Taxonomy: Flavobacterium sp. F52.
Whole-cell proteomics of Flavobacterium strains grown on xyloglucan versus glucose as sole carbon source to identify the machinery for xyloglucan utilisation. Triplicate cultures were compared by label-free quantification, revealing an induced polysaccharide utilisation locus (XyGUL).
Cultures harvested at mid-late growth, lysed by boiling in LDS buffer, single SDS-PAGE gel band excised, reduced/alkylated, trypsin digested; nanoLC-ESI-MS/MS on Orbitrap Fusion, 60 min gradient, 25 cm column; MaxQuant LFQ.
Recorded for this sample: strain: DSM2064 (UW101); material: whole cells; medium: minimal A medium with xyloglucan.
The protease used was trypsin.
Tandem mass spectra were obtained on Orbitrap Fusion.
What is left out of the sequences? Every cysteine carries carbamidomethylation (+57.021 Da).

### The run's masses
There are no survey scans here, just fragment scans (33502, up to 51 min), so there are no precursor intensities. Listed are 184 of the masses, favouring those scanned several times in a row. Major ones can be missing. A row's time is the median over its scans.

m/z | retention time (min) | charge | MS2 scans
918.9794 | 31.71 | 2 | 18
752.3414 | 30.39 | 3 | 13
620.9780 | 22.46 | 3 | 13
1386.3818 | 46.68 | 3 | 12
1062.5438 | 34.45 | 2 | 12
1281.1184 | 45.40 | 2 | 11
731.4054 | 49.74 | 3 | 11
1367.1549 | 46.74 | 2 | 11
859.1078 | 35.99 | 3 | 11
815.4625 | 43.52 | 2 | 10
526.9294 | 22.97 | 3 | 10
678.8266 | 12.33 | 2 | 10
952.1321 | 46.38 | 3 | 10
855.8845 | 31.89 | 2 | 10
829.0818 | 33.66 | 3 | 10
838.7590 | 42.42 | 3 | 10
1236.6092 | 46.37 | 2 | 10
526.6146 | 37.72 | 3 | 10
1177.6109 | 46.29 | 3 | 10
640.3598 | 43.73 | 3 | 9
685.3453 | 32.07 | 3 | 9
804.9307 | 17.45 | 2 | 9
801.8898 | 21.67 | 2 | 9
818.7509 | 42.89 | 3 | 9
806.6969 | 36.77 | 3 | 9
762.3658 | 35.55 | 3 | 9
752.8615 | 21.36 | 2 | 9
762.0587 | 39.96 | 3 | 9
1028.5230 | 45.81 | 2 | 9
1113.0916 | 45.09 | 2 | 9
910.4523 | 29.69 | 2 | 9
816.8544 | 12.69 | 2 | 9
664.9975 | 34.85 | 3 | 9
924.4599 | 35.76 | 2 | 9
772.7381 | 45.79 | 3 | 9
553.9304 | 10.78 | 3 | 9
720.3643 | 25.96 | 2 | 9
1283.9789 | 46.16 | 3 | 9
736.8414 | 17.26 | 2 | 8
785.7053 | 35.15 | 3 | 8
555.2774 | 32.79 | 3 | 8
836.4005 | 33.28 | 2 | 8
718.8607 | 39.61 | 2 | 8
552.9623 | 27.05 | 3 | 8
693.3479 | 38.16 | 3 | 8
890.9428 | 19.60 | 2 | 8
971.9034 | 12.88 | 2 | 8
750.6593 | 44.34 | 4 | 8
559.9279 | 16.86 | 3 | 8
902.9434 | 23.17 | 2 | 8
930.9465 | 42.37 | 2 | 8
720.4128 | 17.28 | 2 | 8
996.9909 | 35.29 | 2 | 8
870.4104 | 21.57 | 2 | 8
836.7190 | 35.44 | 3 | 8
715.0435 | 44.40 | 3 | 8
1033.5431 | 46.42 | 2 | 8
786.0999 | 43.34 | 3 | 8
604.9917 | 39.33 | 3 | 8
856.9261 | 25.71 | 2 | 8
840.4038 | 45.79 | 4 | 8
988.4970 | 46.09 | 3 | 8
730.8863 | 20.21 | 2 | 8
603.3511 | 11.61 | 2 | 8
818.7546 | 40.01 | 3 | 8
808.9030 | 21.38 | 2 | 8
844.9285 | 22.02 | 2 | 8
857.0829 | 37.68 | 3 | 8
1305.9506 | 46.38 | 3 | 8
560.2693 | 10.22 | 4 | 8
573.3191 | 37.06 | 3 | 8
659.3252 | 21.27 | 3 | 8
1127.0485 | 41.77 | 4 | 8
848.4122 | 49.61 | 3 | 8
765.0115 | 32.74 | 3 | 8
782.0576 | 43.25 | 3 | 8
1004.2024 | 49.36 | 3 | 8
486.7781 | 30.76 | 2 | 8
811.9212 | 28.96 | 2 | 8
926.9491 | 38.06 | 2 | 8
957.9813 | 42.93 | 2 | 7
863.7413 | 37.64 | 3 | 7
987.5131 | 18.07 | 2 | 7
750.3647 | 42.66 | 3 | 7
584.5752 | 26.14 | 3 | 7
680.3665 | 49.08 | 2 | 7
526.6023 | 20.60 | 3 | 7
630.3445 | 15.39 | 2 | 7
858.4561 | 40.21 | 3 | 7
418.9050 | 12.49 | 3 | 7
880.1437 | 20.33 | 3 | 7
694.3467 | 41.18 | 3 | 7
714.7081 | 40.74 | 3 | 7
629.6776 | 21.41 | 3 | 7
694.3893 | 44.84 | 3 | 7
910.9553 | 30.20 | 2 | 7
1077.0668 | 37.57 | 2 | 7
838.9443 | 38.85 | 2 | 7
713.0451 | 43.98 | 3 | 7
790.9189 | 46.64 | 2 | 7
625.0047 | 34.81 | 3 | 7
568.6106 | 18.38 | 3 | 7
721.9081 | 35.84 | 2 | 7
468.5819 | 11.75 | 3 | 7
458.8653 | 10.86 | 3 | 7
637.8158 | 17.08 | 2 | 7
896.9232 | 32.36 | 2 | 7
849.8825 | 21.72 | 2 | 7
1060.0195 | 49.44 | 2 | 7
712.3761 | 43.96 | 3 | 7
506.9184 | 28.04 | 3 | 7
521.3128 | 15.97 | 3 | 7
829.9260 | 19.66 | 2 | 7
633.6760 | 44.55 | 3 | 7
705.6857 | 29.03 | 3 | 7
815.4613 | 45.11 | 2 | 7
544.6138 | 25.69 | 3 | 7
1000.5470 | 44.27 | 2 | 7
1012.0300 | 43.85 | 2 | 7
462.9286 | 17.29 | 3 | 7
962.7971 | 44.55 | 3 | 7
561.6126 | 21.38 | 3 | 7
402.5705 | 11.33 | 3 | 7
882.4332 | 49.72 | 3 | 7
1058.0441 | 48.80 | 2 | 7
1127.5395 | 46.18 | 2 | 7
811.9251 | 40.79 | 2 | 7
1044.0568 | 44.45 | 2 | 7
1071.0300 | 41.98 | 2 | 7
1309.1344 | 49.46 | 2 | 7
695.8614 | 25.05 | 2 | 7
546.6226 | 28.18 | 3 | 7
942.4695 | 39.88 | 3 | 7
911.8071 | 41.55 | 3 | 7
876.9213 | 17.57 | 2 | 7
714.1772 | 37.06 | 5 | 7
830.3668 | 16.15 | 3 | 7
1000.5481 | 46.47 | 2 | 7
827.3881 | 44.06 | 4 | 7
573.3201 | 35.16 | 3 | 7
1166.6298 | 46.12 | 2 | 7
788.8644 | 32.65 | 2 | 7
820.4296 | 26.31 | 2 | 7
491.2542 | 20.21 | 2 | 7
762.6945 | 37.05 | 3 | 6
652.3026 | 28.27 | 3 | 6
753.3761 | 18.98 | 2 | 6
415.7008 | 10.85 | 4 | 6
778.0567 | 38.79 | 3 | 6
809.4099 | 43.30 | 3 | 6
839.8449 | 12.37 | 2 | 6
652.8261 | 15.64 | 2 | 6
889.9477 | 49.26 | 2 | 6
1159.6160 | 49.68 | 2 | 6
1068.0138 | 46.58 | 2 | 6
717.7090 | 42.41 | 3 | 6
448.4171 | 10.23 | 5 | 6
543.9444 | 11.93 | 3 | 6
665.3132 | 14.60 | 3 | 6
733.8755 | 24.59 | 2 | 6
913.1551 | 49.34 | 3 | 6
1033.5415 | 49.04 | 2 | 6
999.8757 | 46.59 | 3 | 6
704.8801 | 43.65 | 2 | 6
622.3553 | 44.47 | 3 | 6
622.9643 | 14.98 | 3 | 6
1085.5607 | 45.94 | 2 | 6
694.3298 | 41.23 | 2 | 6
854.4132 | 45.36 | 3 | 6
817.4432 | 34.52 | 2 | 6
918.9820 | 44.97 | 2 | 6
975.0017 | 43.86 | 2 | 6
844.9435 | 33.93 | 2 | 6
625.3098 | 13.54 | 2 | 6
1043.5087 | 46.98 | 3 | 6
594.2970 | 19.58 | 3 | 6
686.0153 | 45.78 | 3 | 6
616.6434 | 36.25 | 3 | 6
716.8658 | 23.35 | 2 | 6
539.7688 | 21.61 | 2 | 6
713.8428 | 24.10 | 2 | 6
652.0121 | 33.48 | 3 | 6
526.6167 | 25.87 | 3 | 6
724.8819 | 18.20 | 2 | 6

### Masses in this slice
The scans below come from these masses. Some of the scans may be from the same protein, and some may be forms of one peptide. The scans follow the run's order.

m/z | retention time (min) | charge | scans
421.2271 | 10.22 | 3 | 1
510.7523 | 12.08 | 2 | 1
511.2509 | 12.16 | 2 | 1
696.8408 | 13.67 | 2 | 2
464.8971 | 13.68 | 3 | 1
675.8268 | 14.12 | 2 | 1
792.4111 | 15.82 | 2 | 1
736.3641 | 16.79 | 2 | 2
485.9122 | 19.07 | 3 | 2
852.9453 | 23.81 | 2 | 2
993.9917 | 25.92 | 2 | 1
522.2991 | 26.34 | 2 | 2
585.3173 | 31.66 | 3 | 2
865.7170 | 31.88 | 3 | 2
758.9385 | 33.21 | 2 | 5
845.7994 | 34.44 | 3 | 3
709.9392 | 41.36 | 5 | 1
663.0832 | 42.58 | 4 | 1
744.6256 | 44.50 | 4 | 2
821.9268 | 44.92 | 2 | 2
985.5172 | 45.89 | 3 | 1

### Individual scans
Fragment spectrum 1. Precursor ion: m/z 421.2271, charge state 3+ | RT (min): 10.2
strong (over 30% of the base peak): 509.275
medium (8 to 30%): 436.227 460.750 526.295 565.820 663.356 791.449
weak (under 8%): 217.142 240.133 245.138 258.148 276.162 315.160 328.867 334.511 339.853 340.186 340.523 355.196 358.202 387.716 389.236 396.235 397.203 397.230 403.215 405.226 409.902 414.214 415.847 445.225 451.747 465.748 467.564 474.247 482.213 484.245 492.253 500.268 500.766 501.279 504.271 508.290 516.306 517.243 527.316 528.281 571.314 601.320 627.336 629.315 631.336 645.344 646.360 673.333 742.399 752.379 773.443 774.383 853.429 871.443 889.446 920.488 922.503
Ions assigned: 509.275 y8 2+ | 663.356 y5 | 526.295 y4 | 791.449 y6 | 460.750 y7 2+ | 565.820 y9 2+ | 500.766 y8-NH3 2+ | 355.196 int. PEK | 492.253 int. PEKH | 340.186 int. LPE | 920.488 y7 | 451.747 y7-H2O 2+ | 339.853 y8 3+ | 629.315 int. PEKHH | 396.235 y6 2+ | 645.344 y5-H2O | 403.215 int. KHH | 773.443 y6-H2O | 500.268 y8-H2O 2+ | 516.306 int. KHHL | 508.290 y4-H2O | 742.399 int. PEKHHL | 631.336 prec 2+ | 389.236 y3 | 387.716 y6-NH3 2+ | 258.148 y2-H2O
Proposed sequence: MLPEKHHLEK [99%]

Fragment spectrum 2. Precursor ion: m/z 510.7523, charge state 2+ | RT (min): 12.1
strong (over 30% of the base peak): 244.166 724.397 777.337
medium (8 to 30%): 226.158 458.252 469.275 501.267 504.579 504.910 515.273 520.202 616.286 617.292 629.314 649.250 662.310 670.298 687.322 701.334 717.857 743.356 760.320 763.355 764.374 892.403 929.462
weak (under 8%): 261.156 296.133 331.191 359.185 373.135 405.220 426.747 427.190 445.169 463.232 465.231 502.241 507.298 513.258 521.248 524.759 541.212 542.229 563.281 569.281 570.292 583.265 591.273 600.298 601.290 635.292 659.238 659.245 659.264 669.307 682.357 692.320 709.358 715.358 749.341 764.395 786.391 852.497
Ions assigned: 777.337 b7 | 244.166 y2 | 763.355 y7 | 892.403 y8 | 501.267 y5 | 760.320 b7-NH3 | 616.286 y6 | 662.310 b6 | 359.185 y3 | 591.273 b5 | 502.241 prec-NH3 2+ | 405.220 b3 | 563.281 a5 | 373.135 int. DAAD | 749.341 a7
Proposed sequence: KEFDAADPK [99%]

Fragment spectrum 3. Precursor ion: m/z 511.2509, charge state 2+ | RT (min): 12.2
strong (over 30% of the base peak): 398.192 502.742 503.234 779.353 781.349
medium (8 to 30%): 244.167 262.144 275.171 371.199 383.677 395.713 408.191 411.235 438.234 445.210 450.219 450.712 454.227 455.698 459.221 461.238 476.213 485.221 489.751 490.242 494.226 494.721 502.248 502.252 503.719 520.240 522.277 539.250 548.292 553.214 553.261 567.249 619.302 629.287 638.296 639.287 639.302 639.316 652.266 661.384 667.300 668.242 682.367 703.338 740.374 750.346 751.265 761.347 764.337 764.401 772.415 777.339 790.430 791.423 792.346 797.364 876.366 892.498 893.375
Ions assigned: nothing assigned
Proposed sequence: no peptide assigned

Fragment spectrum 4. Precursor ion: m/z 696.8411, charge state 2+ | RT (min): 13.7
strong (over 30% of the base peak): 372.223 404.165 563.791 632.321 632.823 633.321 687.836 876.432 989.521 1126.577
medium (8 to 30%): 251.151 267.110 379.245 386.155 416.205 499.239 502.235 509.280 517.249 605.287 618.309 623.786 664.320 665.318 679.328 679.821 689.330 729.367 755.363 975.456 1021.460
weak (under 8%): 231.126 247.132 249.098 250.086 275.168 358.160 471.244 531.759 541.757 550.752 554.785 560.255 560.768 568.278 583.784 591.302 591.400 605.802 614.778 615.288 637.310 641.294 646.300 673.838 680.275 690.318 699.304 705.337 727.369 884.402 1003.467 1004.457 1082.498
Ions assigned: 687.836 prec-H2O 2+ | 372.223 y3 | 563.791 y9 2+ | 404.165 b3 | 876.432 y7 | 633.321 y10 2+ 2nd isotope | 989.521 y8 | 1126.577 y9 | 632.823 y10 2+ isotope | 632.321 y10 2+ | 729.367 y6 | 517.249 b4 | 1021.460 b8 | 623.786 b10 2+ | 386.155 b3-H2O | 267.110 b2 | 509.280 y4 | 251.151 int. HL | 664.320 b5 | 502.235 b8-H2O 2+ | 499.239 b4-H2O | 614.778 b10-H2O 2+ | 884.402 b7 | 249.098 b2-H2O | 275.168 y2 | 646.300 b5-H2O | 550.752 b9-H2O 2+
Proposed sequence: EHHLFGYHPQK [99%]

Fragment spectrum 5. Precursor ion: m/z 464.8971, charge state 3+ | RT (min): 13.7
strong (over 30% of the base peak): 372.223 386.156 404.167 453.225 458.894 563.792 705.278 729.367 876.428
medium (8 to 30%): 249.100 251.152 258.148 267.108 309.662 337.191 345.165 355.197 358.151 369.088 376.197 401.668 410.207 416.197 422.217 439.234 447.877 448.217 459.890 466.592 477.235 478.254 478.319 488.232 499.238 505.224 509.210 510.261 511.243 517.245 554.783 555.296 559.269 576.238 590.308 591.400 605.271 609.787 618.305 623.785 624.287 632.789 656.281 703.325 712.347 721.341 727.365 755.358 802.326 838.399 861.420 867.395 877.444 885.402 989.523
The same neutral mass as scan 4, at another charge and at about the same time. Shared peaks include that scan's b3, b4, b10 2+, y3, y6, y7, y8 and y9 2+.
Ions assigned: 563.792 y9 2+ | 372.223 y3 | 458.894 prec-H2O 3+ | 729.367 y6 | 404.167 b3 | 386.156 b3-H2O | 876.428 y7 | 358.151 int. GYH | 703.325 b6-H2O | 624.287 b10 2+ isotope | 249.100 b2-H2O | 499.238 b4-H2O | 258.148 y2-NH3 | 517.245 b4 | 623.785 b10 2+ | 355.197 y3-NH3 | 376.197 y9 3+ | 251.152 int. HL | 989.523 y8 | 721.341 b6 | 267.108 b2 | 712.347 y6-NH3
Proposed sequence: EHHLFGYHPQK [99%]
Probably co-isolated: KHIVLPEGNDDR [z=3] - 576.238 y5 | 591.400 b5 | 705.278 y6 | 802.326 y7

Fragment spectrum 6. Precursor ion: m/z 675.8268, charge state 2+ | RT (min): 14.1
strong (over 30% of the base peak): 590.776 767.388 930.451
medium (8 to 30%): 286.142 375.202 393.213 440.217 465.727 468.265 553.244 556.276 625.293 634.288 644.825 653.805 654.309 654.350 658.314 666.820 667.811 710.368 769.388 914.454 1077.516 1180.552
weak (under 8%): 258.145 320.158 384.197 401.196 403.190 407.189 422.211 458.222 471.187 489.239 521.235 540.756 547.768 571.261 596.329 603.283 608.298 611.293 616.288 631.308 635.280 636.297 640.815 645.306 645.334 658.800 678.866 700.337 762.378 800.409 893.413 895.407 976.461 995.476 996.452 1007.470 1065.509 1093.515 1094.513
Ions assigned: 767.388 y8 | 930.451 y9 | 590.776 y11 2+ | 666.820 prec-H2O 2+ | 465.727 y9 2+ | 710.368 y7 | 1180.552 y11 | 468.265 y4 | 403.190 b4-H2O | 384.197 y8 2+ | 1094.513 y10 isotope | 422.211 int. QHGV | 631.308 y12-H2O 2+ | 471.187 int. SYYG | 1093.515 y10 | 258.145 b3 | 596.329 y5
Proposed sequence: AVSYYGGGQHGVR [99%]

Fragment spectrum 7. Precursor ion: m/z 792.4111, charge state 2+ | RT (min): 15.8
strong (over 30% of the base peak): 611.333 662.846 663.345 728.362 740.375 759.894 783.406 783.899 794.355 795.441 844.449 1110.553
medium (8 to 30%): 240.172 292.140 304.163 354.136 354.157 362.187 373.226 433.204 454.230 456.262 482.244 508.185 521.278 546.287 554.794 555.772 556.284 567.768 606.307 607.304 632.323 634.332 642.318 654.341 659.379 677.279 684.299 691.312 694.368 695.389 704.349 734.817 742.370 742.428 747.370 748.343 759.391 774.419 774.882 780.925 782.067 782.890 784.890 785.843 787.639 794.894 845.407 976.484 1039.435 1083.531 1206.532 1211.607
Ions assigned: 783.899 prec-NH3 2+ | 783.406 prec-H2O 2+ | 663.345 y11 2+ isotope | 844.449 y7 | 662.846 y11 2+ | 728.362 y12 2+ | 1110.553 y9 | 740.375 b6 | 611.333 b5 | 546.287 y4 | 304.163 y2 | 433.204 y3 | 1211.607 y10 | 659.379 y5 | 373.226 b3 | 632.323 b11-NH3 2+ | 654.341 y11-NH3 2+ | 555.772 y9 2+ | 606.307 y10 2+ | 456.262 b4-H2O | 454.230 b8-H2O 2+
Proposed sequence: KMLTHEGQIIEER [99%]

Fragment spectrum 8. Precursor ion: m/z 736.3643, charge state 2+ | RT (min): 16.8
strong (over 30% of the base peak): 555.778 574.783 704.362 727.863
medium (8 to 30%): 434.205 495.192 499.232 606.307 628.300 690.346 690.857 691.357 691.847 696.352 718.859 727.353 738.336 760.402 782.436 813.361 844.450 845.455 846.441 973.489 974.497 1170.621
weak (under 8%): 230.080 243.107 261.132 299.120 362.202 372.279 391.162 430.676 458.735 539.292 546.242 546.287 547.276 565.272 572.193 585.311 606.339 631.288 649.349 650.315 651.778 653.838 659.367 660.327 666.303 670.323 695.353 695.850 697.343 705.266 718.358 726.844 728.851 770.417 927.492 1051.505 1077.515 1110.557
Against scan 7, this peptide measures about 112.09 Da lighter. Shared peaks include scan 7's y4, y5, y7, y9, y9 2+ and y10 2+. Shifted by that mass: scan 7's b5 to 499.232 (b4 here).
Ions assigned: 704.362 prec-CH4SO 2+ | 727.863 prec-NH3 2+ | 555.778 y9 2+ | 727.353 prec-H2O 2+ | 606.307 y10 2+ | 844.450 y7 | 973.489 y8 | 499.232 b4 | 813.361 b7 | 546.287 y4 | 770.417 y6-NH3 | 653.838 y11-H2O 2+ | 659.367 y5 | 547.276 y9-NH3 2+ | 1110.557 y9
Proposed sequence: M[Oxidation]LTHEGQIIEER [99%]

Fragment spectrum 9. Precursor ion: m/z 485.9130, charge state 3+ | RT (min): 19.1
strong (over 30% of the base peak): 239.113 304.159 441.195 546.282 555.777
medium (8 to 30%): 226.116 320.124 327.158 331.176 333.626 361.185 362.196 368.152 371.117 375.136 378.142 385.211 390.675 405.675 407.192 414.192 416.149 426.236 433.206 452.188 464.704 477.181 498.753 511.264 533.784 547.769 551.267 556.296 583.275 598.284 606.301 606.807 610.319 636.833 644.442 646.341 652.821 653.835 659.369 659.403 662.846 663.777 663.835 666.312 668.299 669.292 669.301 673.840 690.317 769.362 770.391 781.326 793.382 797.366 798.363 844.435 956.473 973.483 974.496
Compared with scan 8, the neutral mass is about 16.00 Da lighter. Recurring here: scan 8's y4, y5, y7, y8, y9 2+ and y10 2+. Moved by the same mass: that scan's b7 to 797.366.
Ions assigned: 546.282 y4 | 555.777 y9 2+ | 304.159 y2 | 433.206 y3 | 606.807 y10 2+ isotope | 669.301 b6 | 662.846 y11 2+ | 653.835 y11-H2O 2+ | 606.301 y10 2+ | 659.369 y5 | 973.483 y8 | 956.473 y8-NH3 | 797.366 b7 | 385.211 y6-H2O 2+ | 452.188 int. HEGQ | 368.152 int. THE | 844.435 y7 | 390.675 b7-NH3 2+ | 770.391 y6-NH3 | 769.362 a7
Proposed sequence: MLTHEGQIIEER [99%]

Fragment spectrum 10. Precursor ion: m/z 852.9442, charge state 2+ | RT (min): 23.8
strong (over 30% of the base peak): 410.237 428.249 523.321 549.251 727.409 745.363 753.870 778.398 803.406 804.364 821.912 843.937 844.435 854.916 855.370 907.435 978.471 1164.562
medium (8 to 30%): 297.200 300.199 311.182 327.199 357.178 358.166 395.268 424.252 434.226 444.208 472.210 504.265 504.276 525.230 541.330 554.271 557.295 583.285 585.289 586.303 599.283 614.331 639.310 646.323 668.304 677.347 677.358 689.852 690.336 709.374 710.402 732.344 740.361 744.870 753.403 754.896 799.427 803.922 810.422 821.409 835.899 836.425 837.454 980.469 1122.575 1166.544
Ions assigned: 753.870 y13 2+ | 549.251 y5 | 523.321 b5-H2O | 803.406 y14 2+ | 410.237 b4-H2O | 428.249 b4 | 1164.562 y10 | 727.409 b6 | 978.471 y9 | 844.435 prec-NH3 2+ | 745.363 y13-NH3 2+ | 907.435 y8 | 843.937 prec-H2O 2+ | 778.398 y7 | 434.226 y4 | 541.330 b5 | 744.870 y13-H2O 2+ | 327.199 b3 | 677.347 y6 | 639.310 y11 2+ | 689.852 y12 2+
Proposed sequence: VVQTIWAETKN[Deamidated]GETK [98%]

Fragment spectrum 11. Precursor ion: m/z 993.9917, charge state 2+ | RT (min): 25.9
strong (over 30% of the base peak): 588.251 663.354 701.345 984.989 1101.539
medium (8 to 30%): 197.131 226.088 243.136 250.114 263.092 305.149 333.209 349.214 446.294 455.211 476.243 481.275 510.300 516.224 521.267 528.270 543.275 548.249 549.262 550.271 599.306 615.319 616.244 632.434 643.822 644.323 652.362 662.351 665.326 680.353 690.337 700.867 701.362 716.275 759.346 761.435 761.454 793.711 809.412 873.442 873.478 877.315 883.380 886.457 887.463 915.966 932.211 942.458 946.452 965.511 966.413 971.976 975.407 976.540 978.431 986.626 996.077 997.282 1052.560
Ions assigned: 984.989 prec-H2O 2+ | 1101.539 y10 | 588.251 b5 | 701.345 b6 | 455.211 b4-H2O | 615.319 y11 2+ | 243.136 b2 | 886.457 b8 | 643.822 y12 2+ | 965.511 b9-H2O | 549.262 b10-NH3 2+ | 873.442 y8
Proposed sequence: EIETDLGKPMPSTGNLER [90%]

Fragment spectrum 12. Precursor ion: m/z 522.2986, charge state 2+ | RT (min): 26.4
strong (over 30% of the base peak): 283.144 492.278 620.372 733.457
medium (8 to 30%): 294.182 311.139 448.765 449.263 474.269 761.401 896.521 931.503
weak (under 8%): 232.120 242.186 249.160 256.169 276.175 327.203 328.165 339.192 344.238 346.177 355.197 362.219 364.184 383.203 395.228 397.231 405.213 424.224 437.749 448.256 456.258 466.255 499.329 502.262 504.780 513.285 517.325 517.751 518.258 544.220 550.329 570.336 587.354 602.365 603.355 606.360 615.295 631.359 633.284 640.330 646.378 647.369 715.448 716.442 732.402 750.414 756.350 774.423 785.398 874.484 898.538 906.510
Ions assigned: 492.278 y4 | 733.457 y6 | 620.372 y5 | 283.144 a2 | 896.521 y7 | 474.269 y4-H2O | 311.139 b2 | 448.765 y7 2+ | 294.182 y2 | 328.165 int. PTF-H2O | 715.448 y6-H2O | 602.365 y5-H2O | 395.228 y3 | 603.355 y5-NH3 | 750.414 b6 | 346.177 int. PTF | 424.224 b3 | 716.442 y6-NH3 | 631.359 b5-H2O | 327.203 int. KPT | 513.285 prec-H2O 2+ | 242.186 int. LK | 732.402 b6-H2O
Proposed sequence: FYLKPTFK [99%]

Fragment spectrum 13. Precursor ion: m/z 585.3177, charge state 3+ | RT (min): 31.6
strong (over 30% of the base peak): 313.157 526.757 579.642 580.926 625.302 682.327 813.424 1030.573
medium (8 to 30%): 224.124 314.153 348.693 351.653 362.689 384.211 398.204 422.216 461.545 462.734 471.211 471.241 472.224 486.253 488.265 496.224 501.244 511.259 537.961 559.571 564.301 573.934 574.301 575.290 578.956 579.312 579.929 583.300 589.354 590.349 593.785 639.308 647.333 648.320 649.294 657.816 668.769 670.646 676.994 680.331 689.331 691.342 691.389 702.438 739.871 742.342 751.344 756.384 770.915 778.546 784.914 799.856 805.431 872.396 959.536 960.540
Ions assigned: 579.642 prec-NH3 3+ | 526.757 b10 2+ | 1030.573 y9 | 625.302 b6 | 313.157 b6 2+ | 813.424 y15 2+ | 682.327 b13-H2O 2+ | 702.438 y6 | 362.689 b7 2+ | 589.354 y5 | 398.204 b8 2+ | 462.734 b9 2+ | 422.216 int. NHVA | 639.308 b12-NH3 2+ | 583.300 b11 2+ | 784.914 y14 2+ | 691.342 b13 2+ | 959.536 y8 | 579.312 prec-H2O 3+
Proposed sequence: KGTSNHVAEQLESLIK [99%]

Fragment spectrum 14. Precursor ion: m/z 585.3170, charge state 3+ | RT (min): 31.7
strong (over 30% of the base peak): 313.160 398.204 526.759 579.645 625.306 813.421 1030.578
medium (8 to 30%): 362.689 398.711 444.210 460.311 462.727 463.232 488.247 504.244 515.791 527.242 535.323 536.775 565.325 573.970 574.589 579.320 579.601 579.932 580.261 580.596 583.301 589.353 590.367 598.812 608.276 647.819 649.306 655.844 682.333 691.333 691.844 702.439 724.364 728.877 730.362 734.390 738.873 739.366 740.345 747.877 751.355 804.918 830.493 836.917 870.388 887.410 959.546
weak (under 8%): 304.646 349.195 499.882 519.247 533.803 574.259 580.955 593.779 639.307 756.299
The same precursor as scan 13 and at about the same time. The peaks in common include scan 13's b10 2+, b11 2+, b13 2+, y5, y6, y8, y9 and y15 2+.
Ions assigned: 625.306 b6 | 579.645 prec-NH3 3+ | 1030.578 y9 | 813.421 y15 2+ | 313.160 b6 2+ | 526.759 b10 2+ | 398.204 b8 2+ | 362.689 b7 2+ | 691.333 b13 2+ | 702.439 y6 | 589.353 y5 | 804.918 y15-NH3 2+ | 647.819 b12 2+ | 460.311 y4 | 830.493 y7 | 462.727 b9 2+ | 682.333 b13-H2O 2+ | 579.320 prec-H2O 3+ | 488.247 b5 | 959.546 y8 | 734.390 y13 2+ | 747.877 b14 2+ | 738.873 b14-H2O 2+ | 565.325 y10 2+ | 608.276 b6-NH3 | 515.791 y9 2+ | 583.301 b11 2+ | 739.366 b14-NH3 2+ | 724.364 b7 | 304.646 b6-NH3 2+ | 639.307 b12-NH3 2+
Proposed sequence: KGTSNHVAEQLESLIK [99%]

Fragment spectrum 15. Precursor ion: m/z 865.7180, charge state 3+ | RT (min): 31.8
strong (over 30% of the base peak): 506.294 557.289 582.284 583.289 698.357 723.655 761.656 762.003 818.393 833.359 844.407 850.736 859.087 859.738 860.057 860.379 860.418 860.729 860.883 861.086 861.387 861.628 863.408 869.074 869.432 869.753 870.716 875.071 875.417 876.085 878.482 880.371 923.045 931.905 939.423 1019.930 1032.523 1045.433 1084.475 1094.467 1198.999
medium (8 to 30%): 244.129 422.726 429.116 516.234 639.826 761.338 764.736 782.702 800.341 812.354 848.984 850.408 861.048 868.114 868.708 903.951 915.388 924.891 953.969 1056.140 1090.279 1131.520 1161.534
Ions assigned: nothing assigned
Proposed sequence: unidentified

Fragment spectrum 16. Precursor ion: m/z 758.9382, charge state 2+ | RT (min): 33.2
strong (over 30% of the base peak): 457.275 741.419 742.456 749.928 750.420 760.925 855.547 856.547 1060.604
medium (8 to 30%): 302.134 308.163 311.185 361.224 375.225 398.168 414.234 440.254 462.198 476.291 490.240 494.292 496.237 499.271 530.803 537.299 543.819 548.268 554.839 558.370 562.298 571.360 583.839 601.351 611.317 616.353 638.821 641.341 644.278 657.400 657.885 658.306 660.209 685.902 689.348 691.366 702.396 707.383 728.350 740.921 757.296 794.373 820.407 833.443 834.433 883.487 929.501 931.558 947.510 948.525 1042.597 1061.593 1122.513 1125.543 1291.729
Ions assigned: 457.275 y4 | 1060.604 b10 | 750.420 prec-NH3 2+ | 749.928 prec-H2O 2+ | 947.510 b9 | 414.234 b4 | 440.254 y4-NH3 | 834.433 b8 | 1042.597 b10-H2O | 931.558 y8 | 302.134 int. ETA | 530.803 b10 2+ | 929.501 b9-H2O
Proposed sequence: KVGETAFTILPNVK [90%]

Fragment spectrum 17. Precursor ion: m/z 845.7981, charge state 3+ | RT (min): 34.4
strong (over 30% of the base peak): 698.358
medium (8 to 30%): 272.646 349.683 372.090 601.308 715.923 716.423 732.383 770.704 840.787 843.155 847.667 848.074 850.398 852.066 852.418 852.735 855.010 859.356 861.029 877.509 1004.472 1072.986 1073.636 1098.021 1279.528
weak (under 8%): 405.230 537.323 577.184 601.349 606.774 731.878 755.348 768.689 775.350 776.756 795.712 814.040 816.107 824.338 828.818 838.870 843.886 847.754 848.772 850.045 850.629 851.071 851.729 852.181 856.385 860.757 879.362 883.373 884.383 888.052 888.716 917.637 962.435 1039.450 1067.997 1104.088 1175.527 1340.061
Ions assigned: 1073.636 y10 | 715.923 y13 2+ | 877.509 y8 | 732.383 b13 2+ isotope | 731.878 b13 2+ | 1104.088 y20 2+ | 601.349 y11 2+ | 537.323 y10 2+
Proposed sequence: SKLTGQIFDDTKQPVIGANVYIK [60%]

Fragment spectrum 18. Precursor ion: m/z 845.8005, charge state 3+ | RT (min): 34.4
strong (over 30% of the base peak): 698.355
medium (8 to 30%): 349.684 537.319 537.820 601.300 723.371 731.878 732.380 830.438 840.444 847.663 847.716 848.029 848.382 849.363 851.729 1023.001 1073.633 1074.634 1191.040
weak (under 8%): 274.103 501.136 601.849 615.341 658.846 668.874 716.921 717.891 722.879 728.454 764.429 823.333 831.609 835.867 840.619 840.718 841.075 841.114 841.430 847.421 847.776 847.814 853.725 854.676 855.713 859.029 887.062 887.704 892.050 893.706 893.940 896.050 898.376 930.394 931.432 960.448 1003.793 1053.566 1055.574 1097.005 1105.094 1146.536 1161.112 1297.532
Ions assigned: 732.380 b13 2+ isotope | 731.878 b13 2+ | 723.371 b13-NH3 2+ | 537.820 y10 2+ isotope | 1074.634 y10 isotope | 537.319 y10 2+ | 1073.633 y10 | 1053.566 y19 2+ | 615.341 b6 | 764.429 y7 | 722.879 b13-H2O 2+ | 658.846 b12-H2O 2+
Proposed sequence: SKLTGQIFDDTKQPVIGANVYIK [60%]

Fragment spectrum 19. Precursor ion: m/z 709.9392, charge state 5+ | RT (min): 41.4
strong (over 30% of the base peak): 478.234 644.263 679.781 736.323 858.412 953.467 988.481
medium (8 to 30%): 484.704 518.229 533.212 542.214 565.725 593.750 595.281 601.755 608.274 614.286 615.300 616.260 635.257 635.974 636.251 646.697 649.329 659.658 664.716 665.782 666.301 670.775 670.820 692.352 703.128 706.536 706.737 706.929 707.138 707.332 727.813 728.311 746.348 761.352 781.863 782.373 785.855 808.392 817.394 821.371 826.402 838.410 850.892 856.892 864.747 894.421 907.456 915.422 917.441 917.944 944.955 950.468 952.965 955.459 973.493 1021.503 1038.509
Ions assigned: 679.781 b12 2+ | 736.323 b13 2+ | 478.234 y9 2+ | 858.412 y8 | 988.481 y20 2+ | 644.263 b11 2+ | 670.775 b12-H2O 2+ | 706.536 prec-NH3 5+ | 917.944 y18 2+ isotope | 614.286 y6 | 955.459 y9 | 706.737 prec-NH3 5+ isotope | 761.352 y7 | 785.855 b14 2+ | 542.214 b9 2+ | 533.212 b9-H2O 2+ | 746.348 y14 2+ | 635.257 b11-H2O 2+ | 821.371 b15 2+ | 826.402 b24 3+ | 484.704 b8 2+ | 838.410 y16 2+ | 692.352 y21 3+ | 781.863 y15 2+ | 917.441 y18 2+ | 856.892 b16 2+ | 728.311 b13-NH3 2+ isotope | 952.965 y19 2+ | 727.813 b13-NH3 2+ | 595.281 b17 3+
Proposed sequence: EVHGYHMNDFGAIVAAASLAHDIGNPPFGHSGEK [99%]

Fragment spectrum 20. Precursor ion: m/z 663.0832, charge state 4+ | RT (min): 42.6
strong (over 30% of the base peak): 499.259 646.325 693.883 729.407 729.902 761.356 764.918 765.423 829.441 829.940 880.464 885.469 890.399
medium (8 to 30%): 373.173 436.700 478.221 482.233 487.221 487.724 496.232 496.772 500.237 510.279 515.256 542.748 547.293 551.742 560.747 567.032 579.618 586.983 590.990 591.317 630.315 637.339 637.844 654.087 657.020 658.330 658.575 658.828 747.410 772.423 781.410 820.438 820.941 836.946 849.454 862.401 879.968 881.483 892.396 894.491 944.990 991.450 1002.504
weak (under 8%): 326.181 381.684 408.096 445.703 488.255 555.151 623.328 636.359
Ions assigned: nothing assigned
Proposed sequence: no reliable match
Some peaks fit a peptide that may have been co-isolated: RNIDFDETEAAILEHIFEETKK [z=4] - 499.259 b4 | 761.356 b6 | 781.410 y6 | 890.399 b7 | 894.491 y7 | 991.450 b8

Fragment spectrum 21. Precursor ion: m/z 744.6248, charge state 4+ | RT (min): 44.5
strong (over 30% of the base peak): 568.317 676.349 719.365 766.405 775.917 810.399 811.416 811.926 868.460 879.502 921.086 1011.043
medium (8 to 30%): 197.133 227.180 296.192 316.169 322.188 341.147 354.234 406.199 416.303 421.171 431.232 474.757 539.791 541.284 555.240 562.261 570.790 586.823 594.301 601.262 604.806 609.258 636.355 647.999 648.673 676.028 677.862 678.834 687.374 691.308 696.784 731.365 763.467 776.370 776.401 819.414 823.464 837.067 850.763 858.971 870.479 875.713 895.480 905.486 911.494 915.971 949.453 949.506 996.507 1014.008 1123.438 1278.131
Ions assigned: 811.416 y15 2+ | 719.365 y13 2+ | 766.405 y6 | 775.917 y14 2+ | 879.502 y7 | 676.349 y18 3+ | 541.284 y15 3+ | 858.971 y16-H2O 2+ | 421.171 int. YEQ | 604.806 y10 2+ | 949.453 b8 | 1014.008 y18 2+ | 322.188 y2
Proposed sequence: INISTYEQYEIALSAAEEALGHHIFR [90%]

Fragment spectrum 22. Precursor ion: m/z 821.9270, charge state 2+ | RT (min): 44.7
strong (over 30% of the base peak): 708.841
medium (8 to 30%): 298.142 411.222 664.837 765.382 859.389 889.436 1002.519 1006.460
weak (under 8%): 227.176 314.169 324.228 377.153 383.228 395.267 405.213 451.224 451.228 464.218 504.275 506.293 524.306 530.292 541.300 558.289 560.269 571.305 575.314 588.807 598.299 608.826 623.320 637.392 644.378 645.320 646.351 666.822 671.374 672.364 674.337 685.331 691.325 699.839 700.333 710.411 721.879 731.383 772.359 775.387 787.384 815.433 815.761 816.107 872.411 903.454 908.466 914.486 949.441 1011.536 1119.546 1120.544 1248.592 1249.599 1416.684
Ions assigned: 708.841 y12 2+ | 859.389 y7 | 1006.460 y8 | 411.222 int. LPAE | 298.142 int. PAE | 765.382 y13 2+ | 772.359 y6 | 558.289 int. PAELF | 700.333 y12-NH3 2+ | 1120.544 y9 isotope | 637.392 b6 | 1119.546 y9 | 685.331 y5 | 524.306 b5 | 645.320 int. PAELFS | 1249.599 y10 isotope | 699.839 y12-H2O 2+ | 1416.684 y12 | 227.176 b2 | 1248.592 y10 | 324.228 b3 | 451.228 y3 | 598.299 y4 | 395.267 b4 | 314.169 int. AEL | 506.293 b5-H2O | 560.269 y9 2+
Proposed sequence: ILPAELFSSSFFER [99%]

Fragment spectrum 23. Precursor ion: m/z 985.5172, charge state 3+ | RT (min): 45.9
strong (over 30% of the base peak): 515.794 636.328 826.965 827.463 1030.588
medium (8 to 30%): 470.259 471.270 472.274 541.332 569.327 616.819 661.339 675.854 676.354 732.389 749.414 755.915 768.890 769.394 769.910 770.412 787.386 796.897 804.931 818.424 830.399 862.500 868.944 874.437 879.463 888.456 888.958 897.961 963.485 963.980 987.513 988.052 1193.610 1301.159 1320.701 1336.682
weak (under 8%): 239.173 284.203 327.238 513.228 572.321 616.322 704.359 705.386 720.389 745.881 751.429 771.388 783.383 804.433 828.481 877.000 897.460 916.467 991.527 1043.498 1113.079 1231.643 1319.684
Ions assigned: 1030.588 y10 | 515.794 y10 2+ | 636.328 y6 | 749.414 y7 | 862.500 y8 | 470.259 b5 | 818.424 b14 2+ | 769.394 b13 2+ isotope | 1193.610 y21 2+ | 732.389 b7 | 768.890 b13 2+ | 569.327 b6 | 888.958 b16-NH3 2+ | 541.332 a6 | 888.456 b16-H2O 2+ | 676.354 b12 2+ isotope | 675.854 b12 2+ | 868.944 b15 2+ | 1319.684 y13 | 897.460 b16 2+
Proposed sequence: LAVADVYNQTFKWVTGMPALLTSATTR [90%]

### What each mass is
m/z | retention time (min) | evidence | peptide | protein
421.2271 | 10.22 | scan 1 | MLPEKHHLEK | dgt
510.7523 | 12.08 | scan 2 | KEFDAADPK | -
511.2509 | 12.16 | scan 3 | no label | -
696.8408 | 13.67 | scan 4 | EHHLFGYHPQK | TonB-dependent receptor (A0AAC9D0G1)
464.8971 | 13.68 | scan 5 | EHHLFGYHPQK | TonB-dependent receptor (A0AAC9D0G1)
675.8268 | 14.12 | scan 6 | AVSYYGGGQHGVR | -
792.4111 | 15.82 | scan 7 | KMLTHEGQIIEER | TonB-dependent receptor (A0AAC9D0G1)
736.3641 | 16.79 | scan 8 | M[Oxidation]LTHEGQIIEER | TonB-dependent receptor (A0AAC9D0G1)
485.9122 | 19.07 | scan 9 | MLTHEGQIIEER | TonB-dependent receptor (A0AAC9D0G1)
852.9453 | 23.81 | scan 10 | VVQTIWAETKN[Deamidated]GETK | -
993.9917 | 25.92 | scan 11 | EIETDLGKPMPSTGNLER | -
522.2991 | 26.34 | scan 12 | FYLKPTFK | -
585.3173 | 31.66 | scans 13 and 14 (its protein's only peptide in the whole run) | KGTSNHVAEQLESLIK | DUF4177 domain-containing protein (A0AAC9D3J4) (rests on one peptide)
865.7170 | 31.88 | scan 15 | no label | -
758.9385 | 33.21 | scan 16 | KVGETAFTILPNVK | -
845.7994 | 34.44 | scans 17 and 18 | SKLTGQIFDDTKQPVIGANVYIK (uncertain) | -
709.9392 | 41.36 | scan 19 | EVHGYHMNDFGAIVAAASLAHDIGNPPFGHSGEK | dgt
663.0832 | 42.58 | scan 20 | no label | -
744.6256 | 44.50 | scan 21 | INISTYEQYEIALSAAEEALGHHIFR | -
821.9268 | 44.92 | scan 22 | ILPAELFSSSFFER | -
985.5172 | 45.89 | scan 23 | LAVADVYNQTFKWVTGMPALLTSATTR | -

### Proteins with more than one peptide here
- Scans 1 and 19: 2 peptides of DGTPase (dgt, A0AAC9CY04, Flavobacterium anhuiense). These scans cover residues 95-128 and 404-413 of its 448 residues.
- Scans 4, 5, 7, 8 and 9: 3 peptides of TonB-dependent receptor (BB050_00206, A0AAC9D0G1, Flavobacterium anhuiense). These scans cover residues 91-103 and 470-480 of its 486 residues.